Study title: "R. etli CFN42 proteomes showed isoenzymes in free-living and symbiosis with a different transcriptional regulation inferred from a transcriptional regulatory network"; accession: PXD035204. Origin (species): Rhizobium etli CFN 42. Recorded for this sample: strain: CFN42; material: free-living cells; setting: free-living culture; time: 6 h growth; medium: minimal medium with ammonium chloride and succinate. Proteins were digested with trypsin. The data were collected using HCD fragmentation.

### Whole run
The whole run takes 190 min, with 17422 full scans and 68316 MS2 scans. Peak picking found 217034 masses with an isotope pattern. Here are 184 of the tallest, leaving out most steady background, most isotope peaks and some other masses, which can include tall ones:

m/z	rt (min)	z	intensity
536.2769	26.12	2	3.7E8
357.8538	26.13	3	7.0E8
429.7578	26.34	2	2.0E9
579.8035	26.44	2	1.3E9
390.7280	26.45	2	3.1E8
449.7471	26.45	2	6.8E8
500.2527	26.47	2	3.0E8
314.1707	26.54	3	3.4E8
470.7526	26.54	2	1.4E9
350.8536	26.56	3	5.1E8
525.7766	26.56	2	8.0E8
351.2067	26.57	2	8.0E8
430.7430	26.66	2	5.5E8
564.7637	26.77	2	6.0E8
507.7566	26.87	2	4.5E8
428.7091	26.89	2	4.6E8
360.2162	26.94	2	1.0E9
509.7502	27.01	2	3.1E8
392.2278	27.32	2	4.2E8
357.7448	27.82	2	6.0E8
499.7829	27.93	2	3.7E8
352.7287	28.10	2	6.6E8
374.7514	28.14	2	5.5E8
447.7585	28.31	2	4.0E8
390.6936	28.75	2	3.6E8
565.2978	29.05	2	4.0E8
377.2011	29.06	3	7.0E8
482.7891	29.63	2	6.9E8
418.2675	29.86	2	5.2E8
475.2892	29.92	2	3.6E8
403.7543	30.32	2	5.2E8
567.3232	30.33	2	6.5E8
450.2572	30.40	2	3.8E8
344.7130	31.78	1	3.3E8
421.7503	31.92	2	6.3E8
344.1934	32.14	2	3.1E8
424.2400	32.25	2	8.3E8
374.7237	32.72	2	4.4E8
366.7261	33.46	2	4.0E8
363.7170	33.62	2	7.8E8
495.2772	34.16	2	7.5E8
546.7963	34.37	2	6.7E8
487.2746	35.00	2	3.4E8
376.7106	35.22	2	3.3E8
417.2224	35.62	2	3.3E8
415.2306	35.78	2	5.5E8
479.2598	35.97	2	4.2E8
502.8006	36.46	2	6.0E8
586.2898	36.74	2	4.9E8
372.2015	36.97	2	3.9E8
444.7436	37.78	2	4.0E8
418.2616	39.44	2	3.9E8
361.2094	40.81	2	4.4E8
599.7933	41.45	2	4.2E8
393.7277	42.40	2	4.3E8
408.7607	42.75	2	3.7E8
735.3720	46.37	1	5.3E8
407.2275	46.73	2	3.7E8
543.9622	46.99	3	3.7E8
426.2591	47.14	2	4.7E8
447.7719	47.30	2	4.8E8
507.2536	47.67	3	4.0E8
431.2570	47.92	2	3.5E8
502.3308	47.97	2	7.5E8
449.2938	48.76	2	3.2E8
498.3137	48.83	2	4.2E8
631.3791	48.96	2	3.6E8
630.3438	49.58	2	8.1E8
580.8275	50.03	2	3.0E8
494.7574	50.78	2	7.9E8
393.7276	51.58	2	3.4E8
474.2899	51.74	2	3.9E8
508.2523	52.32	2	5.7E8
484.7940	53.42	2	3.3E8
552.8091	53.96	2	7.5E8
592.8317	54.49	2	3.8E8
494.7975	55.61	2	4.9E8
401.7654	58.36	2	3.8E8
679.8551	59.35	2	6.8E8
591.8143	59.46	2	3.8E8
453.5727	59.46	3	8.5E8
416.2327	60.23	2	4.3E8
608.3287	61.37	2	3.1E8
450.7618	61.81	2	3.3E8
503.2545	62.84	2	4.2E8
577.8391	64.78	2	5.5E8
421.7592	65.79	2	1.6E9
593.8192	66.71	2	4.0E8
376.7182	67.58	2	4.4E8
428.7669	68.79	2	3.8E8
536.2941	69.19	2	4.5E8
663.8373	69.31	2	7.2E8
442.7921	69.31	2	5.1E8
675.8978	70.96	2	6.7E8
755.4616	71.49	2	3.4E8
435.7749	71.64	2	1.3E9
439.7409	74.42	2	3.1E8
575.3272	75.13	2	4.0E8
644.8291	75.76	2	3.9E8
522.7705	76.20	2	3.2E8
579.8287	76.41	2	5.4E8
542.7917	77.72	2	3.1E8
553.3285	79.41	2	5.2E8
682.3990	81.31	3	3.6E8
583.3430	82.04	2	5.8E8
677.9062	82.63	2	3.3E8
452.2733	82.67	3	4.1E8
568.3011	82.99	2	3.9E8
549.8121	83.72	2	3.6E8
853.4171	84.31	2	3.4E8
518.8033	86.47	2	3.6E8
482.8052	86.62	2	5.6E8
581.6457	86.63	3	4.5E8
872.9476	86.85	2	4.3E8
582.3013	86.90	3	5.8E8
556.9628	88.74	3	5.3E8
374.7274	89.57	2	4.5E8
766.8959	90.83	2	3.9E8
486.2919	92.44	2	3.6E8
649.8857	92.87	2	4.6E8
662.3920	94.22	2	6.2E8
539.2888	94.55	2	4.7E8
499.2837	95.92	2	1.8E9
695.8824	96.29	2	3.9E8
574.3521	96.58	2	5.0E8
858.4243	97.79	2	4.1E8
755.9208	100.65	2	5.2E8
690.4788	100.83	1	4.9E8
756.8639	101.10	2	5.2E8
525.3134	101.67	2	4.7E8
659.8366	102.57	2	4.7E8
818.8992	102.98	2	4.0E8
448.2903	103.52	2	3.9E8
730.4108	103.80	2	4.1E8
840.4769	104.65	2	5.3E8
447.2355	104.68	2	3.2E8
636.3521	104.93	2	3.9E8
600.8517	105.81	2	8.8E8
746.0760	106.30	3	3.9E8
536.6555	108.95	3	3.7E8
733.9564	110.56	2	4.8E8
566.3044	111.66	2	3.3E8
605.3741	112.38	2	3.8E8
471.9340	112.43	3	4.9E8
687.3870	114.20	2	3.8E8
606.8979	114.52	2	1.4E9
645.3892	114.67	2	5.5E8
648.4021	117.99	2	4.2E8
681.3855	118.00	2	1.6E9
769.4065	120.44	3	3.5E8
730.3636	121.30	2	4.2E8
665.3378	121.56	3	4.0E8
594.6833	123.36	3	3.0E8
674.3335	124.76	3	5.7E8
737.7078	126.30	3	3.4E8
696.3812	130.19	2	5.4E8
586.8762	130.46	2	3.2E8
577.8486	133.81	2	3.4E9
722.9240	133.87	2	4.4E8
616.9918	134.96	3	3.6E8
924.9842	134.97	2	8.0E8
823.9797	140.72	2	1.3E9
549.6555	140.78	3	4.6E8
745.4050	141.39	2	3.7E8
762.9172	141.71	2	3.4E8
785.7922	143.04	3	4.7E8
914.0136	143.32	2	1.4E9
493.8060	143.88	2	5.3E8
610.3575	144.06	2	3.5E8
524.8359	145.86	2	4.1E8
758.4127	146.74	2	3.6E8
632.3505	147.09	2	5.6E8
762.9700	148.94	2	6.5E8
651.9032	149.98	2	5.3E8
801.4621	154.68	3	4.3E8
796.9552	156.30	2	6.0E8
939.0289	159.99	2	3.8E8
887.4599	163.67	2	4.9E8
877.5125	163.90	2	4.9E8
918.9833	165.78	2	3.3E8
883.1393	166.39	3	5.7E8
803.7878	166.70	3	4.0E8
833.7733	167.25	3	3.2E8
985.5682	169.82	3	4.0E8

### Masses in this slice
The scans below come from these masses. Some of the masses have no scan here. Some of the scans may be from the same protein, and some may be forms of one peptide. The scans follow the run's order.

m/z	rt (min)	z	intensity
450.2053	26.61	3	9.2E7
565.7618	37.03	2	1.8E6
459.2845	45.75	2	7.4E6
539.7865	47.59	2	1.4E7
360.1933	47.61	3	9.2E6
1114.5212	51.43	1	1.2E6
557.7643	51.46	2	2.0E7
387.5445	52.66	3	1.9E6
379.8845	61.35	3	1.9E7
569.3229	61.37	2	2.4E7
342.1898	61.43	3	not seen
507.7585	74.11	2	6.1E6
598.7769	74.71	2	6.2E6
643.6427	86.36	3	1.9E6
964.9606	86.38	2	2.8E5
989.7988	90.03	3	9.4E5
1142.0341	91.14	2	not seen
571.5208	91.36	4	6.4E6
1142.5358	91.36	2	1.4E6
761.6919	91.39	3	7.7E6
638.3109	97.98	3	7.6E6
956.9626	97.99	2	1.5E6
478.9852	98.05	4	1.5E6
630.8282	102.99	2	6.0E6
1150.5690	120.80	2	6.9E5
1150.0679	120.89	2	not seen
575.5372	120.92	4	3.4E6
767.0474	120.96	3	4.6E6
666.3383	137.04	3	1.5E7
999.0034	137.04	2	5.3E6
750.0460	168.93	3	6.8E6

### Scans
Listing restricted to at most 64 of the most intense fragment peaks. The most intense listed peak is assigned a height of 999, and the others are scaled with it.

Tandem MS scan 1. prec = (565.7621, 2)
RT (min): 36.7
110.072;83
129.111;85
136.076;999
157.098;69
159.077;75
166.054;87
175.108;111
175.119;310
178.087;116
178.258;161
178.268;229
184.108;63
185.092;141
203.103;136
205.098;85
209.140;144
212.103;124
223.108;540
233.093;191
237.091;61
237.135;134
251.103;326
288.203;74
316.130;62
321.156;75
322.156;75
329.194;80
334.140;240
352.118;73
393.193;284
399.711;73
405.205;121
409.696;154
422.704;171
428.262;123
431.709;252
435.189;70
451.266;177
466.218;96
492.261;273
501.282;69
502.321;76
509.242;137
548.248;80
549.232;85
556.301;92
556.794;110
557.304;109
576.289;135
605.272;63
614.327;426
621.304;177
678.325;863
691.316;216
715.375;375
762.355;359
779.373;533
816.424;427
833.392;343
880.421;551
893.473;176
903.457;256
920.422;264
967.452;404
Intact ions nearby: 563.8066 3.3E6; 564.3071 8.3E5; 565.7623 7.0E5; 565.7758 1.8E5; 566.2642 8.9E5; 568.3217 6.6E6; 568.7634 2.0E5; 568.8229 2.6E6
Fragment assignments: 175.119 = y(1) +R, 322.156 = y(2) +M[Oxidation], 393.193 = y(3) +A, 492.261 = y(4) +V, 621.304 = y(5) +E, 678.325 = y(6) +G, 779.373 = y(7) +T, 880.421 = y(8) +T, 967.452 = y(9) +S, 251.103 = b(2) +YS, 329.194 = y(3)-CH4SO, 428.262 = y(4)-CH4SO, 557.304 = y(5)-CH4SO, 614.327 = y(6)-CH4SO, 715.375 = y(7)-CH4SO, 816.424 = y(8)-CH4SO, 431.709 = y(8)-H2O^2+, 903.457 = y(9)-CH4SO, 233.093 = b(2)-H2O, 334.140 = b(3)-H2O, 435.189 = b(4)-H2O, 223.108 = a(2), 159.077 = internal-TG, 175.108 = internal-TT-CO, 185.092 = internal-TT-H2O, 203.103 = internal-TT, 136.076 = Y immonium
Matches:
* YSTTGEVAM[Oxidation]R	near certain

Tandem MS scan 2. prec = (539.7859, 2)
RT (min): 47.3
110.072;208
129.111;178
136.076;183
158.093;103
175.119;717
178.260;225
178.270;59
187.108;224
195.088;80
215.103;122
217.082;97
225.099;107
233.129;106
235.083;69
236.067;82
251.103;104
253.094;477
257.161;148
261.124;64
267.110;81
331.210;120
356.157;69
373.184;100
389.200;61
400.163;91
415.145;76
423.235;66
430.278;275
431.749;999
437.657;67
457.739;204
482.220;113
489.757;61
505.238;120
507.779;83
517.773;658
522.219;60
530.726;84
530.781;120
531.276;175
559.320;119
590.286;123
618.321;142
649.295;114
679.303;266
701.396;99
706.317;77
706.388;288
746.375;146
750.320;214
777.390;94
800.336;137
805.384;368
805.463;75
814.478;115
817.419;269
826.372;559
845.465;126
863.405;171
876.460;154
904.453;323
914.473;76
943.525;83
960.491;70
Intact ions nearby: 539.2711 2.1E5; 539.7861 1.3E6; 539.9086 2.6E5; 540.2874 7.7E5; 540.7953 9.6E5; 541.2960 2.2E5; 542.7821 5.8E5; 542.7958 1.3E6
Fragment assignments: 175.119 = y(1) +R, 430.278 = y(4) +GVV, 559.320 = y(5) +E, 706.388 = y(6) +F, 431.749 = y(7)^2+ +R, 217.082 = b(2) +TD, 373.184 = b(3) +R, 649.295 = b(5) +FE, 706.317 = b(6) +G, 805.384 = b(7) +V, 904.453 = b(8) +V, 158.093 = y(1)-NH3, 257.161 = y(2)-NH3, 845.465 = y(7)-NH3, 423.235 = y(7)-NH3^2+, 960.491 = y(8)-NH3, 356.157 = b(3)-NH3, 777.390 = a(7), 876.460 = a(8), 530.781 = p-H2O^2+, 531.276 = p-NH3^2+
Matches:
* TDRFEGVVR	near certain

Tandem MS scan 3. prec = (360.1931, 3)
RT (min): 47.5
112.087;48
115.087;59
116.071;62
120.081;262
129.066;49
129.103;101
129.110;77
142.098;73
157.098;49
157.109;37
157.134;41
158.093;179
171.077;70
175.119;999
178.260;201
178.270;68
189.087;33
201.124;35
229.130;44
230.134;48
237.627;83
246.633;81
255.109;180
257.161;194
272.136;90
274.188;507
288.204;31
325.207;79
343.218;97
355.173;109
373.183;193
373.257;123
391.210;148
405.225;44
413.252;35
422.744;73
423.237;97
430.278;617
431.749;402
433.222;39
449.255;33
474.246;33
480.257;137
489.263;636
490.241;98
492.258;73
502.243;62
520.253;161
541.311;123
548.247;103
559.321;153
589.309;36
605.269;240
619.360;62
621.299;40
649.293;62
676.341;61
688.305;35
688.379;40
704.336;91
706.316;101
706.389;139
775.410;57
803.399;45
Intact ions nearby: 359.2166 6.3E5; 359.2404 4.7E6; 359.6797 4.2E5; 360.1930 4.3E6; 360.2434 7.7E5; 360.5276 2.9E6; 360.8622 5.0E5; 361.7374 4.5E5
Same neutral mass as scan 2, at another charge and at about the same time. Recurring here: scan 2's b(3), b(5), b(6), y(1), y(4), y(5), y(6) and y(7)^2+.
Fragment assignments: 175.119 = y(1) +R, 274.188 = y(2) +V, 373.257 = y(3) +V, 430.278 = y(4) +G, 559.321 = y(5) +E, 706.389 = y(6) +F, 431.749 = y(7)^2+ +R, 489.263 = y(8)^2+ +D, 373.183 = b(3) +TDR, 520.253 = b(4) +F, 649.293 = b(5) +E, 706.316 = b(6) +G, 157.109 = y(1)-H2O, 158.093 = y(1)-NH3, 257.161 = y(2)-NH3, 413.252 = y(4)-NH3, 541.311 = y(5)-H2O, 688.379 = y(6)-H2O, 422.744 = y(7)-H2O^2+, 423.237 = y(7)-NH3^2+, 480.257 = y(8)-H2O^2+, 355.173 = b(3)-H2O, 502.243 = b(4)-H2O, 688.305 = b(6)-H2O, 189.087 = a(2), 492.258 = a(4), 621.299 = a(5), 129.103 = internal-GV-CO, 157.098 = internal-GV, 272.136 = internal-DR, 433.222 = internal-RFE, 490.241 = internal-RFEG, 548.247 = internal-DRFE, 112.087 = R-NH3 immonium, 120.081 = F immonium
Matches:
* TDRFEGVVR	near certain

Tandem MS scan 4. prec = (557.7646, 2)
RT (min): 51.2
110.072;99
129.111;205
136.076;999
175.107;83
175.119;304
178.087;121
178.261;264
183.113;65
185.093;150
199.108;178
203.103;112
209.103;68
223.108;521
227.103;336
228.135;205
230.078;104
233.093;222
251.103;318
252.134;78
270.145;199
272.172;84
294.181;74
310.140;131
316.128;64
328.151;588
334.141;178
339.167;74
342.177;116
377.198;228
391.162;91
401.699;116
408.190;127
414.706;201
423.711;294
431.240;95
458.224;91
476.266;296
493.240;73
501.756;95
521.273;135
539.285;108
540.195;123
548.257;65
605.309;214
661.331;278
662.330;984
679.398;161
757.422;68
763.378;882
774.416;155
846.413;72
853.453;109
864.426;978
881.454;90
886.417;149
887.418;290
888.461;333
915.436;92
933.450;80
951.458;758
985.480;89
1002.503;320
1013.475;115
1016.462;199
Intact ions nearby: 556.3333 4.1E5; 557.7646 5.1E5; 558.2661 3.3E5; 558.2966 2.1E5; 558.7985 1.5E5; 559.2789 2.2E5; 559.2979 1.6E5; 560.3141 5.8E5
Against scan 1, the neutral mass is about 16.00 Da lighter. Shared peaks include that scan's b(2) and y(1). Moved by the same mass: scan 1's y(3) to 377.198, y(4) to 476.266, y(5) to 605.309, y(6) to 662.330, y(7) to 763.378.
Fragment assignments: 175.119 = y(1) +R, 377.198 = y(3) +AM, 476.266 = y(4) +V, 605.309 = y(5) +E, 662.330 = y(6) +G, 763.378 = y(7) +T, 864.426 = y(8) +T, 951.458 = y(9) +S, 251.103 = b(2) +YS, 846.413 = y(8)-H2O, 423.711 = y(8)-H2O^2+, 933.450 = y(9)-H2O, 233.093 = b(2)-H2O, 334.141 = b(3)-H2O, 223.108 = a(2), 175.107 = internal-TT-CO, 185.093 = internal-TT-H2O, 203.103 = internal-TT, 136.076 = Y immonium
Matches:
* YSTTGEVAMR	near certain
Probable co-eluting peptide: INNLTEHFK (2+), giving 228.135 = b(2), 294.181 = y(2), 342.177 = b(3), 431.240 = y(3), 661.331 = y(5), 774.416 = y(6), 888.461 = y(7), 1002.503 = y(8)

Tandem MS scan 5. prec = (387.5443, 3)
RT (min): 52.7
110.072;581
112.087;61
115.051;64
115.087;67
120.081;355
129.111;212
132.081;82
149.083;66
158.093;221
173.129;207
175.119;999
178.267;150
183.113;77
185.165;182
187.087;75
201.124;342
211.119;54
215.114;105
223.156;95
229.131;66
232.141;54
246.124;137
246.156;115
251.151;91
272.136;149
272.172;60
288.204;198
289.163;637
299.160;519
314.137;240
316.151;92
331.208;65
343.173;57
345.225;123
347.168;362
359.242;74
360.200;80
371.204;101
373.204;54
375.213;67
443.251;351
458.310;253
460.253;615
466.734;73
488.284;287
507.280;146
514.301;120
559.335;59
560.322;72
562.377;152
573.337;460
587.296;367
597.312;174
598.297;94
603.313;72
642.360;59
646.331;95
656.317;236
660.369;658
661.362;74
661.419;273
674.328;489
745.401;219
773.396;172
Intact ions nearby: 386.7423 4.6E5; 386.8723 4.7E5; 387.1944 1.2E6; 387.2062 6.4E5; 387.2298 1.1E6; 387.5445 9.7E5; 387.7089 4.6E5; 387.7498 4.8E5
Fragment assignments: 175.119 = y(1) +R, 232.141 = y(2) +G, 289.163 = y(3) +G, 507.280 = y(10)^2+, 375.213 = b(3) +FAR, 587.296 = b(5) +PD, 674.328 = b(6) +S, 773.396 = b(7) +V, 158.093 = y(1)-NH3, 215.114 = y(2)-NH3, 272.136 = y(3)-NH3, 371.204 = y(4)-NH3, 656.317 = b(6)-H2O, 646.331 = a(6), 745.401 = a(7), 112.087 = R-NH3 immonium, 120.081 = F immonium
Matches:
* FARPDSVVGGR	near certain

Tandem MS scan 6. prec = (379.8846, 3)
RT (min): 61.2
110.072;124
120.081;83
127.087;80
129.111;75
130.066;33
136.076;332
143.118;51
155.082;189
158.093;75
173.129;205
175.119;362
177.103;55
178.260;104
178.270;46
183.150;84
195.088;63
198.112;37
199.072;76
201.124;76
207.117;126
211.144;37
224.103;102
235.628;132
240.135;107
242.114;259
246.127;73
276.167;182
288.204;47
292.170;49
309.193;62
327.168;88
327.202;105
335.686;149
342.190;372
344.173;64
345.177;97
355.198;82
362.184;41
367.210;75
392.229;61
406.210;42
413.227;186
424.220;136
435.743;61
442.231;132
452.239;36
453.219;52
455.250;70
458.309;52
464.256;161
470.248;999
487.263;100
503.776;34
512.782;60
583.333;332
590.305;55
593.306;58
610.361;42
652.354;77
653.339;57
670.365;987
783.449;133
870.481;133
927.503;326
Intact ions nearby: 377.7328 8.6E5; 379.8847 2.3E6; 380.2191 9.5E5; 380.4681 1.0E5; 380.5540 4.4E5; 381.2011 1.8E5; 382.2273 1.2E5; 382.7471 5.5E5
Fragment assignments: 175.119 = y(1) +R, 276.167 = y(2) +T, 413.227 = y(3) +H, 207.117 = y(3)^2+, 470.248 = y(4) +G, 235.628 = y(4)^2+, 583.333 = y(5) +I, 292.170 = y(5)^2+, 670.365 = y(6) +S, 335.686 = y(6)^2+, 783.449 = y(7) +I, 392.229 = y(7)^2+, 870.481 = y(8) +S, 435.743 = y(8)^2+, 927.503 = y(9) +G, 464.256 = y(9)^2+, 512.782 = y(10)^2+ +P, 342.190 = y(10)^3+, 211.144 = b(2) +LP, 355.198 = b(4) +GS, 158.093 = y(1)-NH3, 198.112 = y(3)-H2O^2+, 452.239 = y(4)-H2O, 453.219 = y(4)-NH3, 652.354 = y(6)-H2O, 653.339 = y(6)-NH3, 455.250 = y(9)-H2O^2+, 503.776 = y(10)-H2O^2+, 183.150 = a(2), 327.202 = a(4), 127.087 = internal-PG-CO, 155.082 = internal-PG, 173.129 = internal-SI-CO, 195.088 = internal-GH, 201.124 = internal-SI, 224.103 = internal-PGS-H2O, 242.114 = internal-PGS, 345.177 = internal-GSIS, 442.231 = internal-PGSIS, 110.072 = H immonium
Matches:
* LPGSISIGHTR	near certain

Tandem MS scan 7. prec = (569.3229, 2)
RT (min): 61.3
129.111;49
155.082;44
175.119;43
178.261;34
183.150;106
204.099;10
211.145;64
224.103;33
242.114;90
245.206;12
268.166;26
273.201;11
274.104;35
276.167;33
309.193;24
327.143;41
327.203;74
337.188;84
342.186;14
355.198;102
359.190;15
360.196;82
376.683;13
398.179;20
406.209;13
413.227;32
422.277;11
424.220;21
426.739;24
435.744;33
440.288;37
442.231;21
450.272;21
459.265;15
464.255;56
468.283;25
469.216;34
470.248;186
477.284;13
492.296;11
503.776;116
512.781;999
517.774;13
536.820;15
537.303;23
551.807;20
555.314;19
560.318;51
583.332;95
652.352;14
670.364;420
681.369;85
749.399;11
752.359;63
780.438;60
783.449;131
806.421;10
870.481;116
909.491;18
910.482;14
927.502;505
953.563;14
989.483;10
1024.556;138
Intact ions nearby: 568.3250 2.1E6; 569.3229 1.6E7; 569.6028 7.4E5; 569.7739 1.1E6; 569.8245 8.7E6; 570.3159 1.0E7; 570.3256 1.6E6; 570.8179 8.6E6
The same neutral mass as scan 6, in a different charge state and at about the same time. Recurring here: that scan's y(5), y(6), y(7), y(8), y(8)^2+, y(9), y(9)^2+ and y(10)^2+.
Fragment assignments: 175.119 = y(1) +R, 276.167 = y(2) +T, 413.227 = y(3) +H, 470.248 = y(4) +G, 583.332 = y(5) +I, 670.364 = y(6) +S, 783.449 = y(7) +I, 870.481 = y(8) +S, 435.744 = y(8)^2+, 927.502 = y(9) +G, 464.255 = y(9)^2+, 1024.556 = y(10) +P, 512.781 = y(10)^2+, 211.145 = b(2) +LP, 268.166 = b(3) +G, 355.198 = b(4) +S, 468.283 = b(5) +I, 555.314 = b(6) +S, 652.352 = y(6)-H2O, 426.739 = y(8)-H2O^2+, 909.491 = y(9)-H2O, 910.482 = y(9)-NH3, 503.776 = y(10)-H2O^2+, 337.188 = b(4)-H2O, 450.272 = b(5)-H2O, 537.303 = b(6)-H2O, 183.150 = a(2), 327.203 = a(4), 440.288 = a(5), 560.318 = p-H2O^2+, 155.082 = internal-PG, 224.103 = internal-PGS-H2O, 242.114 = internal-PGS, 442.231 = internal-PGSIS
Matches:
* LPGSISIGHTR	near certain

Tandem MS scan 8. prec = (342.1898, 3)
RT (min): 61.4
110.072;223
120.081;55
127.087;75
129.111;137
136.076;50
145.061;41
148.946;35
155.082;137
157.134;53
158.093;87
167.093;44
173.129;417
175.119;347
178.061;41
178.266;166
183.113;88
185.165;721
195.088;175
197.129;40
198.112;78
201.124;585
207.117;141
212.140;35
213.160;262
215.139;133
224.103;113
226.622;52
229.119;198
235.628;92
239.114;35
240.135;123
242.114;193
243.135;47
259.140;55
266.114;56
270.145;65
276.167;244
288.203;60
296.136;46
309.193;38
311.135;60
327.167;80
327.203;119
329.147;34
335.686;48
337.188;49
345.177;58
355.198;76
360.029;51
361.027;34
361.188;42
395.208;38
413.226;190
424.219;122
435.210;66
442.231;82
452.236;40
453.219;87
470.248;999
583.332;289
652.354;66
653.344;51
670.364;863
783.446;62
Against scan 7, this peptide measures about 113.08 Da lighter. Shared peaks include scan 7's y(1), y(2), y(3), y(4), y(5), y(6) and y(7). Moved by the same mass: scan 7's b(3) to 155.082 (b(2) here), b(4) to 242.114 (b(3) here), b(5) to 355.198 (b(4) here), b(6) to 442.231 (b(5) here).
Fragment assignments: 175.119 = y(1) +R, 276.167 = y(2) +T, 413.226 = y(3) +H, 207.117 = y(3)^2+, 470.248 = y(4) +G, 235.628 = y(4)^2+, 583.332 = y(5) +I, 670.364 = y(6) +S, 335.686 = y(6)^2+, 783.446 = y(7) +I, 155.082 = b(2) +PG, 242.114 = b(3) +S, 355.198 = b(4) +I, 442.231 = b(5) +S, 158.093 = y(1)-NH3, 259.140 = y(2)-NH3, 198.112 = y(3)-H2O^2+, 452.236 = y(4)-H2O, 453.219 = y(4)-NH3, 226.622 = y(4)-H2O^2+, 652.354 = y(6)-H2O, 653.344 = y(6)-NH3, 224.103 = b(3)-H2O, 337.188 = b(4)-H2O, 424.219 = b(5)-H2O, 127.087 = a(2), 327.203 = a(4), 145.061 = internal-GS, 167.093 = internal-GH-CO, 173.129 = internal-SI-CO, 183.113 = internal-SI-H2O, 195.088 = internal-GH, 201.124 = internal-SI, 239.114 = internal-HT, 296.136 = internal-GHT, 345.177 = internal-GSIS, 110.072 = H immonium
Matches:
* PGSISIGHTR	near certain

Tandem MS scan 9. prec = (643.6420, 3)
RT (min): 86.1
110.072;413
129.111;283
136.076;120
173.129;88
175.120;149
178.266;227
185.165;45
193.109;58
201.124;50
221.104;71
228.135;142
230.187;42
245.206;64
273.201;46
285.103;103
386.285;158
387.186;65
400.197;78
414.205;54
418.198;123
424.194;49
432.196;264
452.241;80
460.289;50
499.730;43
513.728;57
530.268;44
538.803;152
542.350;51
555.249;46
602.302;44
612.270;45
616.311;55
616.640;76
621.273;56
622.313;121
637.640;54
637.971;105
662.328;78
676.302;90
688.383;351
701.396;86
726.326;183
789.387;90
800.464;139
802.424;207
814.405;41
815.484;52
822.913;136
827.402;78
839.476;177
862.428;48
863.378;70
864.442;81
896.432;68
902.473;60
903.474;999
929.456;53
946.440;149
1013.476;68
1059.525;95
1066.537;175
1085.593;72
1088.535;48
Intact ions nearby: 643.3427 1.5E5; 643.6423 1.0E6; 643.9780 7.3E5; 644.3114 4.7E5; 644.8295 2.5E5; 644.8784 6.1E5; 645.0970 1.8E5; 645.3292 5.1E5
Fragment assignments: 175.120 = y(1) +R, 460.289 = y(4) +TLA, 688.383 = y(6) +PM, 802.424 = y(7) +N, 903.474 = y(8) +T, 452.241 = y(8)^2+, 1066.537 = y(9) +Y, 602.302 = y(10)^2+ +H, 822.913 = y(15)^2+, 896.432 = y(16)^2+ +M[Oxidation], 285.103 = b(2) +HM[Oxidation], 726.326 = b(7), 863.378 = b(8) +H, 432.196 = b(8)^2+, 513.728 = b(9)^2+ +Y, 621.273 = b(11)^2+ +TN, 814.405 = y(15)-NH3^2+, 221.104 = b(2)-CH4SO, 662.328 = b(7)-CH4SO, 555.249 = b(10)-H2O^2+, 612.270 = b(11)-H2O^2+, 622.313 = p-CH4SO^3+, 637.640 = p-H2O^3+, 637.971 = p-NH3^3+, 110.072 = H immonium, 136.076 = Y immonium
Matches:
* HM[Oxidation]GLVGDHYTNPMTLAR	near certain
Probable co-eluting peptide: TVDAVVATSGPIR (2+), giving 201.124 = b(2), 387.186 = b(4), 701.396 = y(7), 800.464 = y(8), 1085.593 = y(11)

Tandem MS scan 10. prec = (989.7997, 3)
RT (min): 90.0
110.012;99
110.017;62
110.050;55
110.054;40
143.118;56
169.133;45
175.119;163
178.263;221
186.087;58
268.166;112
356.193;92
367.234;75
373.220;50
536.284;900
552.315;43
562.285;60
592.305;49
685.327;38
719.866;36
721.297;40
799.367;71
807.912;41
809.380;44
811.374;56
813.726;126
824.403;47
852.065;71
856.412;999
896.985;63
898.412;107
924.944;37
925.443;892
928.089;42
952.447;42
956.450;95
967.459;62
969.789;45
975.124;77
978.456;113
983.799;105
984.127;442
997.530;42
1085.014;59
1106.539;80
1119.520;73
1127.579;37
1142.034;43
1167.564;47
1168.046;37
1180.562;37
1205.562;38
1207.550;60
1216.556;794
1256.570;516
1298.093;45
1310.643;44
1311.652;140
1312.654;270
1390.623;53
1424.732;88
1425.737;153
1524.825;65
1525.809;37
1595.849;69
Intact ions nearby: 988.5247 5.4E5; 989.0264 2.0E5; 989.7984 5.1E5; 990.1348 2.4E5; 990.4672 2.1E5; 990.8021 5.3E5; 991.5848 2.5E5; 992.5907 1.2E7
Fragment assignments: 175.119 = y(1) +R, 373.220 = y(3) +PT, 536.284 = y(4) +Y, 809.380 = y(7) +TGD, 956.450 = y(8) +F, 1119.520 = y(9) +Y, 1256.570 = y(10) +H, 1085.014 = y(18)^2+, 1142.034 = y(19)^2+ +N, 685.327 = b(7), 799.367 = b(8) +N, 967.459 = b(10) +PA, 562.285 = b(11)^2+ +R, 856.412 = b(16)^2+, 924.944 = b(17)^2+ +H, 1216.556 = b(22)^2+, 1298.093 = b(23)^2+ +Y, 356.193 = y(3)-NH3, 1390.623 = y(24)-NH3^2+, 1106.539 = b(11)-NH3, 1207.550 = b(22)-H2O^2+, 143.118 = a(2), 983.799 = p-H2O^3+, 984.127 = p-NH3^3+
Matches:
* AVGGEDRNPARPQFTDHYFTGDYPTR	very likely

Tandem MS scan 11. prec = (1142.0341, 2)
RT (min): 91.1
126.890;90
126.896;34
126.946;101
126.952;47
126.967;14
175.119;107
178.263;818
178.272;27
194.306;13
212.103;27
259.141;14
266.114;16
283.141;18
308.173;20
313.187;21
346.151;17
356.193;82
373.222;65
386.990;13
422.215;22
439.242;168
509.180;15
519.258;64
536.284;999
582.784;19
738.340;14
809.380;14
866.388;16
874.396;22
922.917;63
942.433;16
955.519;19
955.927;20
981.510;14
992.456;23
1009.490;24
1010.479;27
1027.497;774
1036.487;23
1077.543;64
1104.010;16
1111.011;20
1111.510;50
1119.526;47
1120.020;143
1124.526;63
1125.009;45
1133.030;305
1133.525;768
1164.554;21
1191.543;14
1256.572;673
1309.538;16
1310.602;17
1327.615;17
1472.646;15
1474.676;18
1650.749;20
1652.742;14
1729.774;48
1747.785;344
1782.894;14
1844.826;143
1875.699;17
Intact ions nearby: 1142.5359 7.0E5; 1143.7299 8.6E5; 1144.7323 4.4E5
Compared with scan 10, the neutral mass is about 684.32 Da lighter. Shared peaks include scan 10's y(1), y(3), y(7) and y(10). Shifted by that mass, divided by the ion's charge: that scan's b(10) to 283.141 (b(3) here), b(17)^2+ to 582.784 (b(10)^2+ here), b(22)^2+ to 874.396 (b(15)^2+ here), b(23)^2+ to 955.927 (b(16)^2+ here).
Fragment assignments: 175.119 = y(1) +R, 373.222 = y(3) +PT, 809.380 = y(7), 1256.572 = y(10) +HYF, 1472.646 = y(12) +TD, 1844.826 = y(15) +PQF, 922.917 = y(15)^2+, 1036.487 = y(17)^2+ +AR, 212.103 = b(2) +NP, 283.141 = b(3) +A, 439.242 = b(4) +R, 1027.497 = b(9), 1164.554 = b(10) +H, 582.784 = b(10)^2+, 1327.615 = b(11) +Y, 1474.676 = b(12) +F, 1747.785 = b(15) +TGD, 874.396 = b(15)^2+, 955.927 = b(16)^2+ +Y, 259.141 = y(2)-NH3, 356.193 = y(3)-NH3, 992.456 = y(16)-NH3^2+, 266.114 = b(3)-NH3, 422.215 = b(4)-NH3, 1009.490 = b(9)-H2O, 1010.479 = b(9)-NH3, 1310.602 = b(11)-NH3, 1729.774 = b(15)-H2O, 1133.030 = p-H2O^2+, 1133.525 = p-NH3^2+
Matches:
* NPARPQFTDHYFTGDYPTR	near certain

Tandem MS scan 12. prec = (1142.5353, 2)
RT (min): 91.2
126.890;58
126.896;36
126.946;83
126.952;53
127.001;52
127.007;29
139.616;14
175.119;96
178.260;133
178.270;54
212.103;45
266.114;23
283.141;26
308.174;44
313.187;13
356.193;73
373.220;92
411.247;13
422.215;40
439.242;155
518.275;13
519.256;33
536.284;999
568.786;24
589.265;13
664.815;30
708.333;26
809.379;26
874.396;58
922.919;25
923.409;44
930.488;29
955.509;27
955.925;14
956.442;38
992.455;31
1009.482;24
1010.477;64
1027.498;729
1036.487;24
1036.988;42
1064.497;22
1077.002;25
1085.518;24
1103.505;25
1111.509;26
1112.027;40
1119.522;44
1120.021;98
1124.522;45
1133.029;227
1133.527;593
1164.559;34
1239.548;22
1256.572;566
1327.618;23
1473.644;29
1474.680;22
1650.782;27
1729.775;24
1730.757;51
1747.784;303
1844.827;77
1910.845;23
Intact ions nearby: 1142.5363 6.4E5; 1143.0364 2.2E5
Fragment assignments: 175.119 = y(1) +R, 373.220 = y(3) +PT, 708.333 = y(6) +GDY, 809.379 = y(7) +T, 956.442 = y(8) +F, 1119.522 = y(9) +Y, 1256.572 = y(10) +H, 1844.827 = y(15), 922.919 = y(15)^2+, 1036.487 = y(17)^2+ +AR, 212.103 = b(2) +NP, 283.141 = b(3) +A, 439.242 = b(4) +R, 1027.498 = b(9), 1164.559 = b(10) +H, 1327.618 = b(11) +Y, 1474.680 = b(12) +F, 1747.784 = b(15) +TGD, 874.396 = b(15)^2+, 1910.845 = b(16) +Y, 955.925 = b(16)^2+, 356.193 = y(3)-NH3, 518.275 = y(4)-H2O, 519.256 = y(4)-NH3, 1239.548 = y(10)-NH3, 992.455 = y(16)-NH3^2+, 266.114 = b(3)-NH3, 422.215 = b(4)-NH3, 1009.482 = b(9)-H2O, 1010.477 = b(9)-NH3, 1729.775 = b(15)-H2O, 1730.757 = b(15)-NH3, 411.247 = a(4), 1133.029 = p-H2O^2+, 1133.527 = p-NH3^2+, 589.265 = internal-PQFTD, 1036.988 = y(17)^2+ M+1
Matches:
* NPARPQFTDHYFTGDYPTR via the M+1 peak	very likely
* NPARQPFTDHYFTGDYPTR via the M+1 peak	long shot
Two adjacent residues could be the other way round.

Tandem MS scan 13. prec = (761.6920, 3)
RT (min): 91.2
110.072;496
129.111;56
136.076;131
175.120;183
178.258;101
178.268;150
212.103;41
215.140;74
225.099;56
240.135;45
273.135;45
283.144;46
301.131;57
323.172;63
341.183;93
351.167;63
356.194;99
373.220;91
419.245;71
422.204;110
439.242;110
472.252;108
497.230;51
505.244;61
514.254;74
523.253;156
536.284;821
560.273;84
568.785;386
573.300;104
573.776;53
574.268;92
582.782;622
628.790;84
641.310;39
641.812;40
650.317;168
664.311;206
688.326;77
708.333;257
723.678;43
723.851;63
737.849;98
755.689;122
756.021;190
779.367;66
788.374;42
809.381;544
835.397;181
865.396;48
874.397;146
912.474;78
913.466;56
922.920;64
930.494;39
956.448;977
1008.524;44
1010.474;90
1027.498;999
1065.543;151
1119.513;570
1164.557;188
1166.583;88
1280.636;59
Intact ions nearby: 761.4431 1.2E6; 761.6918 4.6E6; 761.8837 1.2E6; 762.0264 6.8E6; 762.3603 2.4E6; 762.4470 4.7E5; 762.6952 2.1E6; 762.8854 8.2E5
Same neutral mass as scan 11, at another charge and at about the same time. The peaks in common include that scan's b(9), b(10), b(10)^2+, b(15)^2+, y(1), y(3), y(7) and y(15)^2+.
Fragment assignments: 175.120 = y(1) +R, 373.220 = y(3) +PT, 708.333 = y(6) +GDY, 809.381 = y(7) +T, 956.448 = y(8) +F, 1119.513 = y(9) +Y, 628.790 = y(10)^2+ +H, 922.920 = y(15)^2+, 723.678 = y(18)^3+ +PAR, 212.103 = b(2) +NP, 283.144 = b(3) +A, 439.242 = b(4) +R, 912.474 = b(8), 1027.498 = b(9) +D, 514.254 = b(9)^2+, 1164.557 = b(10) +H, 582.782 = b(10)^2+, 664.311 = b(11)^2+ +Y, 737.849 = b(12)^2+ +F, 788.374 = b(13)^2+ +T, 874.397 = b(15)^2+ +GD, 356.194 = y(3)-NH3, 1010.474 = b(9)-NH3, 505.244 = b(9)-H2O^2+, 573.776 = b(10)-H2O^2+, 574.268 = b(10)-NH3^2+, 779.367 = b(13)-H2O^2+, 865.396 = b(15)-H2O^2+, 755.689 = p-H2O^3+, 756.021 = p-NH3^3+, 273.135 = internal-HY-CO, 301.131 = internal-HY, 110.072 = H immonium, 136.076 = Y immonium
Matches:
* NPARPQFTDHYFTGDYPTR	near certain

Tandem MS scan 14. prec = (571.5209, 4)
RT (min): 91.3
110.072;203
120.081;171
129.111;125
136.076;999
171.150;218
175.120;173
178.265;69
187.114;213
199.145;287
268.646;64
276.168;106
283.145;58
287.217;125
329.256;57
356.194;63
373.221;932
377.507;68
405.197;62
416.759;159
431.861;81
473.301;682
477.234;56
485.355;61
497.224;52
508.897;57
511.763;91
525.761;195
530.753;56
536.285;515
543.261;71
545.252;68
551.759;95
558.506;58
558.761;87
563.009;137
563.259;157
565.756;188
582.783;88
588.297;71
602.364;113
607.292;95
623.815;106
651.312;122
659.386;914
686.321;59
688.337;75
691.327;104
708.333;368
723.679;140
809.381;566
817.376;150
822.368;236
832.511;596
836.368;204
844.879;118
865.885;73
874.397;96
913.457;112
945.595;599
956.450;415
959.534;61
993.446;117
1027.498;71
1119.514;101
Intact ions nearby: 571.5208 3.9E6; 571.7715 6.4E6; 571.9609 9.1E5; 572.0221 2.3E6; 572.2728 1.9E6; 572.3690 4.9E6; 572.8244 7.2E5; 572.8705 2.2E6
Same neutral mass as scan 13, in a different charge state and at about the same time. Recurring here: scan 13's b(15)^2+, y(1), y(3), y(6), y(7), y(8), y(9) and y(18)^3+.
Fragment assignments: 175.120 = y(1) +R, 276.168 = y(2) +T, 373.221 = y(3) +P, 187.114 = y(3)^2+, 651.312 = y(5) +DY, 708.333 = y(6) +G, 809.381 = y(7) +T, 405.197 = y(7)^2+, 956.450 = y(8) +F, 1119.514 = y(9) +Y, 691.327 = y(17)^3+, 723.679 = y(18)^3+ +P, 1027.498 = b(9), 582.783 = b(10)^2+ +H, 874.397 = b(15)^2+, 356.194 = y(3)-NH3, 865.885 = b(15)-NH3^2+, 110.072 = H immonium, 120.081 = F immonium, 136.076 = Y immonium
Matches:
* NPARPQFTDHYFTGDYPTR	near certain

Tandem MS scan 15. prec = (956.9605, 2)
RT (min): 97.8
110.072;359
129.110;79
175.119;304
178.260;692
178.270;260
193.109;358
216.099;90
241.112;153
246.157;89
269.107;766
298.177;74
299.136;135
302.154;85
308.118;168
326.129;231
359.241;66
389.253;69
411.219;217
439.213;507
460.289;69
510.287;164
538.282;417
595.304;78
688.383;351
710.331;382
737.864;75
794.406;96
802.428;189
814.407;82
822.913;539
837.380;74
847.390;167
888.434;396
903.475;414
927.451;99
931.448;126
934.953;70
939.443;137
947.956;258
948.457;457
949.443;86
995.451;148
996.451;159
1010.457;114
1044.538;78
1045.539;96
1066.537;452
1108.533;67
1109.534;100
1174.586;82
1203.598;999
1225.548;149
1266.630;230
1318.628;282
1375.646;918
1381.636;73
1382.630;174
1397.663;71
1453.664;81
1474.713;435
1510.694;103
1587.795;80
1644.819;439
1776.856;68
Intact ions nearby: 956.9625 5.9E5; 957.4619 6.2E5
Compared with scan 9, the neutral mass is about 16.00 Da lighter. Shared peaks include that scan's y(1), y(4), y(6), y(7), y(8), y(9) and y(15)^2+. Moved by the same mass, divided by the ion's charge: that scan's b(2) to 269.107, b(7) to 710.331, b(8) to 847.390, y(16)^2+ to 888.434.
Fragment assignments: 175.119 = y(1) +R, 246.157 = y(2) +A, 359.241 = y(3) +L, 460.289 = y(4) +T, 688.383 = y(6) +PM, 802.428 = y(7) +N, 903.475 = y(8) +T, 1066.537 = y(9) +Y, 1203.598 = y(10) +H, 1318.628 = y(11) +D, 1375.646 = y(12) +G, 1474.713 = y(13) +V, 737.864 = y(13)^2+, 1587.795 = y(14) +L, 794.406 = y(14)^2+, 1644.819 = y(15) +G, 822.913 = y(15)^2+, 888.434 = y(16)^2+ +M, 269.107 = b(2) +HM, 326.129 = b(3) +G, 439.213 = b(4) +L, 538.282 = b(5) +V, 595.304 = b(6) +G, 710.331 = b(7) +D, 847.390 = b(8) +H, 1010.457 = b(9) +Y, 1225.548 = b(11) +TN, 814.407 = y(15)-NH3^2+, 308.118 = b(3)-H2O, 241.112 = a(2), 411.219 = a(4), 510.287 = a(5), 947.956 = p-H2O^2+, 948.457 = p-NH3^2+, 216.099 = internal-TN, 302.154 = internal-MGL, 110.072 = H immonium
Matches:
* HMGLVGDHYTNPMTLAR	near certain

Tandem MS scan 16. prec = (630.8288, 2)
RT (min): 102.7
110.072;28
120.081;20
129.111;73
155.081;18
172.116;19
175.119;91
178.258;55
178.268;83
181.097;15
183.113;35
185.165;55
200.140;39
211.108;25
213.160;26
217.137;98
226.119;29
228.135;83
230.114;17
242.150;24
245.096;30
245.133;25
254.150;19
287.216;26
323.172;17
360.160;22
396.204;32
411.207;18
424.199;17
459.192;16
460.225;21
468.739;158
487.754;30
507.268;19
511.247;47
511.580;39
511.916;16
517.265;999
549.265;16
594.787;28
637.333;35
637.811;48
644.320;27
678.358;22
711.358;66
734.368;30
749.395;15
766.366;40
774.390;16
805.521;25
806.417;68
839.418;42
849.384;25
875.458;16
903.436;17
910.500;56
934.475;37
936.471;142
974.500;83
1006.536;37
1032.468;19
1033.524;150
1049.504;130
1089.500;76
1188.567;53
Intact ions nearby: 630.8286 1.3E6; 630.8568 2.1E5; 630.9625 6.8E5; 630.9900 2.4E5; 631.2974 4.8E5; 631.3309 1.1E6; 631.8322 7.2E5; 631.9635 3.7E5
Fragment assignments: 175.119 = y(1) +R, 507.268 = y(4) +GFQ, 711.358 = y(6) +GF, 839.418 = y(7) +Q, 936.471 = y(8) +P, 468.739 = y(8)^2+, 1033.524 = y(9) +P, 517.265 = y(9)^2+, 228.135 = b(2) +LN, 460.225 = y(8)-NH3^2+, 211.108 = b(2)-NH3, 200.140 = a(2), 226.119 = internal-PQ, 323.172 = internal-PPQ, 120.081 = F immonium
Matches:
* LNPPQGFGFQR	near certain
Probable co-eluting peptide: MLDPM[Oxidation]VVGEEHYEVAR (3+), giving 245.133 = b(2), 360.160 = b(3), 637.333 = y(5), 774.390 = y(6), 903.436 = y(7), 1089.500 = y(9), 1188.567 = y(10)

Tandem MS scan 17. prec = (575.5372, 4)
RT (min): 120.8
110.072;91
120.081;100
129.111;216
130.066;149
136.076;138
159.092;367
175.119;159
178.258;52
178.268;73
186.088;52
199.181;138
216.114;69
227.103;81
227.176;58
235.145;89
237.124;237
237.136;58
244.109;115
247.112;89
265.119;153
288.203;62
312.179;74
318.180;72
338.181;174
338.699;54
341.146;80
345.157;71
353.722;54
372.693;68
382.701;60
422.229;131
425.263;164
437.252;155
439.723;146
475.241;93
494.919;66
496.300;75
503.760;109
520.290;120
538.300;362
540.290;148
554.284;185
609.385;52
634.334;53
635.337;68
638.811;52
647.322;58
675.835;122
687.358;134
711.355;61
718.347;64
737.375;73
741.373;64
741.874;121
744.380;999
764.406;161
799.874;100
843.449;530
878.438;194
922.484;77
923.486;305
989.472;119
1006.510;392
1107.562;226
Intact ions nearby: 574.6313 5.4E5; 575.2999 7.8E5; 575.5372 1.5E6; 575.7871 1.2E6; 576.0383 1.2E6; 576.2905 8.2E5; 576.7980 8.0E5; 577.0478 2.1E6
Fragment assignments: 175.119 = y(1) +R, 312.179 = y(2) +H, 425.263 = y(3) +L, 540.290 = y(4) +D, 687.358 = y(5) +F, 744.380 = y(6) +G, 372.693 = y(6)^2+, 843.449 = y(7) +V, 422.229 = y(7)^2+, 1107.562 = y(9) +TY, 554.284 = y(9)^2+, 675.835 = y(11)^2+ +GW, 711.355 = y(12)^2+ +A, 338.181 = b(3) +VTH, 437.252 = b(4) +V, 538.300 = b(5) +T, 318.180 = b(6)^2+ +P, 382.701 = b(7)^2+ +E, 878.438 = b(8) +N, 439.723 = b(8)^2+, 475.241 = b(9)^2+ +A, 647.322 = b(12)^2+ +GWT, 520.290 = b(5)-H2O, 989.472 = b(10)-NH3, 186.088 = internal-NA, 216.114 = internal-GW-CO, 227.103 = internal-PE, 237.124 = internal-TY-CO, 237.136 = internal-HV, 244.109 = internal-GW, 265.119 = internal-TY, 341.146 = internal-PEN, 345.157 = internal-GWT, 110.072 = H immonium, 120.081 = F immonium, 136.076 = Y immonium, 159.092 = W immonium
Matches:
* VTHVTPENAGWTYVGFDLHR	near certain

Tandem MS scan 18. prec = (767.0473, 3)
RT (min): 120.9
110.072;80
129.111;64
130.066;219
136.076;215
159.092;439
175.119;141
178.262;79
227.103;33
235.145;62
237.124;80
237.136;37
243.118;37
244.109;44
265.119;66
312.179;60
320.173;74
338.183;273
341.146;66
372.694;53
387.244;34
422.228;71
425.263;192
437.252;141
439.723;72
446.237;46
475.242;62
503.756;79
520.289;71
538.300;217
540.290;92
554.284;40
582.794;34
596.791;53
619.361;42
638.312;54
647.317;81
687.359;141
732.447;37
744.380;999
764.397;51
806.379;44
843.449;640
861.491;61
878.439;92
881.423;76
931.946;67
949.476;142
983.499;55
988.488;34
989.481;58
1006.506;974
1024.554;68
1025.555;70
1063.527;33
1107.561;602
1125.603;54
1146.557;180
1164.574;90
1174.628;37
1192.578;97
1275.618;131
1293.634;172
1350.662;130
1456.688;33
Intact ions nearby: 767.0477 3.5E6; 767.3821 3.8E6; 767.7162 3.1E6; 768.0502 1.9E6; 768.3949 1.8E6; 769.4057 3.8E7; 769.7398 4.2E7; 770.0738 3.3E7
The same neutral mass as scan 17, at another charge and at about the same time. Shared peaks include that scan's y(4), y(5), y(6), y(6)^2+, y(7), y(7)^2+, y(9) and y(9)^2+.
Fragment assignments: 175.119 = y(1) +R, 312.179 = y(2) +H, 425.263 = y(3) +L, 540.290 = y(4) +D, 687.359 = y(5) +F, 744.380 = y(6) +G, 372.694 = y(6)^2+, 843.449 = y(7) +V, 422.228 = y(7)^2+, 1107.561 = y(9) +TY, 554.284 = y(9)^2+, 1350.662 = y(11) +GW, 881.423 = y(15)^2+, 931.946 = y(16)^2+ +T, 338.183 = b(3) +VTH, 437.252 = b(4) +V, 538.300 = b(5) +T, 764.397 = b(7) +PE, 878.439 = b(8) +N, 439.723 = b(8)^2+, 949.476 = b(9) +A, 475.242 = b(9)^2+, 1006.506 = b(10) +G, 503.756 = b(10)^2+, 1192.578 = b(11) +W, 596.791 = b(11)^2+, 1293.634 = b(12) +T, 647.317 = b(12)^2+, 1456.688 = b(13) +Y, 320.173 = b(3)-H2O, 520.289 = b(5)-H2O, 988.488 = b(10)-H2O, 1275.618 = b(12)-H2O, 638.312 = b(12)-H2O^2+, 227.103 = internal-PE, 237.124 = internal-TY-CO, 237.136 = internal-HV, 244.109 = internal-GW, 265.119 = internal-TY, 341.146 = internal-PEN, 110.072 = H immonium, 136.076 = Y immonium, 159.092 = W immonium
Matches:
* VTHVTPENAGWTYVGFDLHR	near certain

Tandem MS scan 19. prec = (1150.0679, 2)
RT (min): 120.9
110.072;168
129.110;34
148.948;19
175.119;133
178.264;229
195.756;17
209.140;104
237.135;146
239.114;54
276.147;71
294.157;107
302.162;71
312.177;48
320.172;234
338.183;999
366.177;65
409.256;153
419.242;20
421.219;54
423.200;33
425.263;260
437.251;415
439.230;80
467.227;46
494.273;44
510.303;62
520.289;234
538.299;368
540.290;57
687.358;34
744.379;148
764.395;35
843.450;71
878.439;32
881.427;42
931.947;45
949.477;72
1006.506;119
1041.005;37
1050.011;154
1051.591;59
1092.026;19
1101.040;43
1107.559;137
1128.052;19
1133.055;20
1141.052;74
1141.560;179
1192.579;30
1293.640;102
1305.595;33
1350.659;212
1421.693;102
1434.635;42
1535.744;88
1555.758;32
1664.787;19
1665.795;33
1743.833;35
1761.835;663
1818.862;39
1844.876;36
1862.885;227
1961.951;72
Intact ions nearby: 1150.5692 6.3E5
Same neutral mass as scan 18, at another charge and at about the same time. The peaks in common include scan 18's y(4), y(5), y(6), y(7), y(9), y(11), y(15)^2+ and y(16)^2+.
Fragment assignments: 175.119 = y(1) +R, 312.177 = y(2) +H, 425.263 = y(3) +L, 540.290 = y(4) +D, 687.358 = y(5) +F, 744.379 = y(6) +G, 843.450 = y(7) +V, 1107.559 = y(9) +TY, 1350.659 = y(11) +GW, 1421.693 = y(12) +A, 1535.744 = y(13) +N, 1664.787 = y(14) +E, 1761.835 = y(15) +P, 881.427 = y(15)^2+, 1862.885 = y(16) +T, 931.947 = y(16)^2+, 1961.951 = y(17) +V, 1050.011 = y(18)^2+ +H, 338.183 = b(3) +VTH, 437.251 = b(4) +V, 538.299 = b(5) +T, 764.395 = b(7) +PE, 878.439 = b(8) +N, 949.477 = b(9) +A, 1006.506 = b(10) +G, 1192.579 = b(11) +W, 1555.758 = b(14) +TYV, 1743.833 = y(15)-H2O, 1844.876 = y(16)-H2O, 1041.005 = y(18)-H2O^2+, 1092.026 = y(19)-NH3^2+, 320.172 = b(3)-H2O, 419.242 = b(4)-H2O, 520.289 = b(5)-H2O, 409.256 = a(4), 510.303 = a(5), 1141.052 = p-H2O^2+, 1141.560 = p-NH3^2+, 209.140 = internal-HV-CO, 237.135 = internal-HV, 239.114 = internal-TH, 366.177 = internal-DLH, 439.230 = internal-THVT, 467.227 = internal-YVGF, 110.072 = H immonium, 1665.795 = y(14) M+1
Matches:
* VTHVTPENAGWTYVGFDLHR	near certain

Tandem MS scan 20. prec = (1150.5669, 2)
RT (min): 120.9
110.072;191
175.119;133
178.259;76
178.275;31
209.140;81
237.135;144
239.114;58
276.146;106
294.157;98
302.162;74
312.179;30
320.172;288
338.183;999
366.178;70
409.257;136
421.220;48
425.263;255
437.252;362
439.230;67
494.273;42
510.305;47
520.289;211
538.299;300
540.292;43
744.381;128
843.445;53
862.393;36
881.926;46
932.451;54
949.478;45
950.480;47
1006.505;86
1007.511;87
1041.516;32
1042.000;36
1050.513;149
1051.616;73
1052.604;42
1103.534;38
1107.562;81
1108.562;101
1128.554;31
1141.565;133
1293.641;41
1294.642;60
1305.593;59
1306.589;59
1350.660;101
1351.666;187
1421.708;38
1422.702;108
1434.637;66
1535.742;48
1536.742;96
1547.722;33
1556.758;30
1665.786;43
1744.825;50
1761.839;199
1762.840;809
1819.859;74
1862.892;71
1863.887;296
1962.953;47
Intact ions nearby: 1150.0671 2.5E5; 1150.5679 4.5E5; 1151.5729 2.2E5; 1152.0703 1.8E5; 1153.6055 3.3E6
Fragment assignments: 175.119 = y(1) +R, 312.179 = y(2) +H, 425.263 = y(3) +L, 540.292 = y(4) +D, 744.381 = y(6) +GF, 843.445 = y(7) +V, 1107.562 = y(9) +TY, 1350.660 = y(11) +GW, 1421.708 = y(12) +A, 1535.742 = y(13) +N, 1761.839 = y(15) +PE, 1862.892 = y(16) +T, 338.183 = b(3) +VTH, 437.252 = b(4) +V, 538.299 = b(5) +T, 949.478 = b(9), 1006.505 = b(10) +G, 1744.825 = y(15)-NH3, 320.172 = b(3)-H2O, 520.289 = b(5)-H2O, 932.451 = b(9)-NH3, 409.257 = a(4), 510.305 = a(5), 1141.565 = p-NH3^2+, 209.140 = internal-HV-CO, 237.135 = internal-HV, 239.114 = internal-TH, 366.178 = internal-DLH, 439.230 = internal-THVT, 110.072 = H immonium, 950.480 = b(9) M+1, 1007.511 = b(10) M+1, 1108.562 = y(9) M+1, 1351.666 = y(11) M+1, 1422.702 = y(12) M+1, 1536.742 = y(13) M+1, 1762.840 = y(15) M+1, 1863.887 = y(16) M+1
Matches:
* VTHVTPENAGWTYVGFDLHR via the M+1 peak	likely
* VTHVTPEN[Deamidated]AGWTYVGFDLHR	long shot
A deamidated peptide is hard to tell from a heavier isotope of the unmodified one.

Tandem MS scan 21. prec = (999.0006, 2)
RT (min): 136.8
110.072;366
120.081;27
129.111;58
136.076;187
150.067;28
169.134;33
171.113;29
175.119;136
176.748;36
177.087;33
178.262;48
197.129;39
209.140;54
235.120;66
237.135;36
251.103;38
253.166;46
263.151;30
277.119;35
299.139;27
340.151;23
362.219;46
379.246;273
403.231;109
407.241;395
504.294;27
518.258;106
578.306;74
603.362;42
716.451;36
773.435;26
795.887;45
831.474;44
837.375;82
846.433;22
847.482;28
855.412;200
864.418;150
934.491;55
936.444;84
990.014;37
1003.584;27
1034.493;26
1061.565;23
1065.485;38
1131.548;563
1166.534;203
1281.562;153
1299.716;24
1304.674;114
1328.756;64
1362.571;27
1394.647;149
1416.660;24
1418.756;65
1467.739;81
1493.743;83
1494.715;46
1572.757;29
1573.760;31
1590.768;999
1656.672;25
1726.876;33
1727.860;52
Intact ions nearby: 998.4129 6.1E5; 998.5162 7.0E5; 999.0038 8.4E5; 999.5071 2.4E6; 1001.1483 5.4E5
Fragment assignments: 175.119 = y(1) +R, 403.231 = y(3) +ID, 518.258 = y(4) +D, 837.375 = y(7) +GFD, 936.444 = y(8) +V, 1065.485 = y(9) +E, 1166.534 = y(10) +T, 1281.562 = y(11) +D, 1394.647 = y(12) +I, 1590.768 = y(14) +PV, 795.887 = y(14)^2+, 864.418 = y(15)^2+ +H, 171.113 = b(2) +GL, 407.241 = b(4) +VH, 504.294 = b(5) +P, 603.362 = b(6) +V, 716.451 = b(7) +I, 831.474 = b(8) +D, 1061.565 = b(10) +TE, 1572.757 = y(14)-H2O, 855.412 = y(15)-H2O^2+, 379.246 = a(4), 169.134 = internal-PV-CO, 197.129 = internal-PV, 209.140 = internal-VH-CO, 235.120 = internal-HP, 237.135 = internal-VH, 110.072 = H immonium, 120.081 = F immonium, 1573.760 = y(14)-H2O M+1
Matches:
* GLVHPVIDTEVGFDDIDR	near certain

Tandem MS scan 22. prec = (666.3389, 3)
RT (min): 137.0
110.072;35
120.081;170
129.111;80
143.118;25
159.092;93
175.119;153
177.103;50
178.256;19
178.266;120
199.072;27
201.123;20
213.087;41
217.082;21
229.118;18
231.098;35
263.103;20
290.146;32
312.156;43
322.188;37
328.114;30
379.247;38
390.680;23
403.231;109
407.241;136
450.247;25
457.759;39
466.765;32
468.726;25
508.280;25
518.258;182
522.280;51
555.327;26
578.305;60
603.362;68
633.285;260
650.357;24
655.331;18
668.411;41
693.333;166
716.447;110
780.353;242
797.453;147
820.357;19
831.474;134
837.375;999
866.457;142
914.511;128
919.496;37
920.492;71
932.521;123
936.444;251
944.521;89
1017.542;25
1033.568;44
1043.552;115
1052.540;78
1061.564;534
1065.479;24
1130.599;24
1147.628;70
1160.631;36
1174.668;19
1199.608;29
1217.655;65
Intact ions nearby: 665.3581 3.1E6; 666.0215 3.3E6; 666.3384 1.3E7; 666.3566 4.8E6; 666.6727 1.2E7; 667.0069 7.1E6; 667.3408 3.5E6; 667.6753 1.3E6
The same neutral mass as scan 21, in a different charge state and at about the same time. The peaks in common include that scan's b(8), b(10), y(1), y(3), y(4), y(7), y(8) and y(9).
Fragment assignments: 175.119 = y(1) +R, 290.146 = y(2) +D, 403.231 = y(3) +I, 518.258 = y(4) +D, 633.285 = y(5) +D, 780.353 = y(6) +F, 390.680 = y(6)^2+, 837.375 = y(7) +G, 936.444 = y(8) +V, 468.726 = y(8)^2+, 1065.479 = y(9) +E, 407.241 = b(4), 603.362 = b(6) +PV, 716.447 = b(7) +I, 831.474 = b(8) +D, 932.521 = b(9) +T, 466.765 = b(9)^2+, 1061.564 = b(10) +E, 1160.631 = b(11) +V, 1217.655 = b(12) +G, 914.511 = b(9)-H2O, 457.759 = b(9)-H2O^2+, 1043.552 = b(10)-H2O, 522.280 = b(10)-H2O^2+, 143.118 = a(2), 379.247 = a(4), 1033.568 = a(10), 199.072 = internal-DT-H2O, 201.123 = internal-ID-CO, 213.087 = internal-TE-H2O, 217.082 = internal-DT, 229.118 = internal-ID, 231.098 = internal-TE, 263.103 = internal-FD, 655.331 = internal-PVIDTE, 110.072 = H immonium, 120.081 = F immonium
Matches:
* GLVHPVIDTEVGFDDIDR	near certain

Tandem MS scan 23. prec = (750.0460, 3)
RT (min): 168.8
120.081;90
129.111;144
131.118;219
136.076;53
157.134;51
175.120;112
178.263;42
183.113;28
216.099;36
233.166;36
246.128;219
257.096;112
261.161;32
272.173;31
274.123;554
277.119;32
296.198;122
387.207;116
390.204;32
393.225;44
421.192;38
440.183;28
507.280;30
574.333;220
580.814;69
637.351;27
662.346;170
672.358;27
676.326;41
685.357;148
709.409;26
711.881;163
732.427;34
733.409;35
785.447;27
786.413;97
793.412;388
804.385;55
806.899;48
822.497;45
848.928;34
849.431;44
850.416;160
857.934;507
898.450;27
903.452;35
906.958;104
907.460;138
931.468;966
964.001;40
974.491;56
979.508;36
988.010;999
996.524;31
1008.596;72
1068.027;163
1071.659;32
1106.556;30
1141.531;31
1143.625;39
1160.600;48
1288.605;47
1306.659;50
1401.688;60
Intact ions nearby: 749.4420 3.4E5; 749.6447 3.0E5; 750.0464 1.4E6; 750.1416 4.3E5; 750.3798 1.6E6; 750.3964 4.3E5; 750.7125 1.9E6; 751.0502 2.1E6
Fragment assignments: 175.120 = y(1) +R, 574.333 = y(6), 786.413 = y(8) +PD, 507.280 = y(10)^2+ +AR, 580.814 = y(11)^2+ +F, 662.346 = y(12)^2+ +Y, 711.881 = y(13)^2+ +V, 793.412 = y(14)^2+ +Y, 857.934 = y(15)^2+ +E, 931.468 = y(16)^2+ +F, 988.010 = y(17)^2+ +L, 1068.027 = y(18)^2+ +C[Carbamidomethyl], 274.123 = b(2) +LC[Carbamidomethyl], 387.207 = b(3) +L, 996.524 = y(10)-NH3, 1306.659 = y(12)-NH3, 848.928 = y(15)-H2O^2+, 1288.605 = b(10)-H2O, 246.128 = a(2), 233.166 = internal-LF-CO, 261.161 = internal-LF, 277.119 = internal-FE, 390.204 = internal-LFE, 421.192 = internal-C[Carbamidomethyl]LF, 440.183 = internal-FEY, 120.081 = F immonium, 136.076 = Y immonium, 849.431 = y(15)-H2O^2+ M+1
Matches:
* LC[Carbamidomethyl]LFEYVYFARPDSVVGGR	near certain

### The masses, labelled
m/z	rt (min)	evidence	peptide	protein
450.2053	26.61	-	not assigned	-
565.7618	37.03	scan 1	YSTTGEVAM[Oxidation]R	purF
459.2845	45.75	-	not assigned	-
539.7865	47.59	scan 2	TDRFEGVVR	Probable alcohol dehydrogenase protein (Q2K7D5)
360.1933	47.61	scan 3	TDRFEGVVR	Probable alcohol dehydrogenase protein (Q2K7D5)
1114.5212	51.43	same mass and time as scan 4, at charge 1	YSTTGEVAMR	purF
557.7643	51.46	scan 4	YSTTGEVAMR	purF
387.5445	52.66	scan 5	FARPDSVVGGR	purF
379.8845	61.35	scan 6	LPGSISIGHTR	purF
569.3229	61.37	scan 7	LPGSISIGHTR	purF
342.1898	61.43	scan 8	PGSISIGHTR	purF
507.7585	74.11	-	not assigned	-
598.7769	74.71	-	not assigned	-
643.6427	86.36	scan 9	HM[Oxidation]GLVGDHYTNPMTLAR	purF
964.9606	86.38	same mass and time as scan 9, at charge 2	HM[Oxidation]GLVGDHYTNPMTLAR	purF
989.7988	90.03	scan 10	AVGGEDRNPARPQFTDHYFTGDYPTR	purF
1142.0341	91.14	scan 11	NPARPQFTDHYFTGDYPTR	purF
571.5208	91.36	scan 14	NPARPQFTDHYFTGDYPTR	purF
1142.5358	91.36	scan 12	NPARPQFTDHYFTGDYPTR via the M+1 peak	purF
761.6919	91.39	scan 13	NPARPQFTDHYFTGDYPTR	purF
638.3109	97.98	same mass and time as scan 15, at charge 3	HMGLVGDHYTNPMTLAR	purF
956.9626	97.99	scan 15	HMGLVGDHYTNPMTLAR	purF
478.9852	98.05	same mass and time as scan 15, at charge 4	HMGLVGDHYTNPMTLAR	purF
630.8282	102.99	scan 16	LNPPQGFGFQR	iolB
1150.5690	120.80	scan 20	VTHVTPENAGWTYVGFDLHR via the M+1 peak (uncertain)	iolB
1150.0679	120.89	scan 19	VTHVTPENAGWTYVGFDLHR	iolB
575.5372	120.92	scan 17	VTHVTPENAGWTYVGFDLHR	iolB
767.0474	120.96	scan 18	VTHVTPENAGWTYVGFDLHR	iolB
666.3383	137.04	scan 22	GLVHPVIDTEVGFDDIDR	Probable alcohol dehydrogenase protein (Q2K7D5)
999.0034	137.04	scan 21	GLVHPVIDTEVGFDDIDR	Probable alcohol dehydrogenase protein (Q2K7D5)
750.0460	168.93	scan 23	LC[Carbamidomethyl]LFEYVYFARPDSVVGGR	purF

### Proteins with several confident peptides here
- Scans 1, 4, 5, 6, 7, 8, 9, 10, 11, 12, 13, 14, 15 and 23: 8 peptides of Amidophosphoribosyltransferase (purF, P77935). These scans cover residues 67-104, 261-279 and 451-476 of its 496 residues.
- Scans 2, 3, 21 and 22: 2 peptides of Probable alcohol dehydrogenase protein (RHE_CH02474, Q2K7D5). These scans cover residues 219-227 and 306-323 of its 342 residues.
- Scans 16, 17, 18, 19 and 20: 2 peptides of Myo-inositol catabolism protein (iolB, Q2KAJ1). These scans cover residues 15-34 and 191-201 of its 265 residues.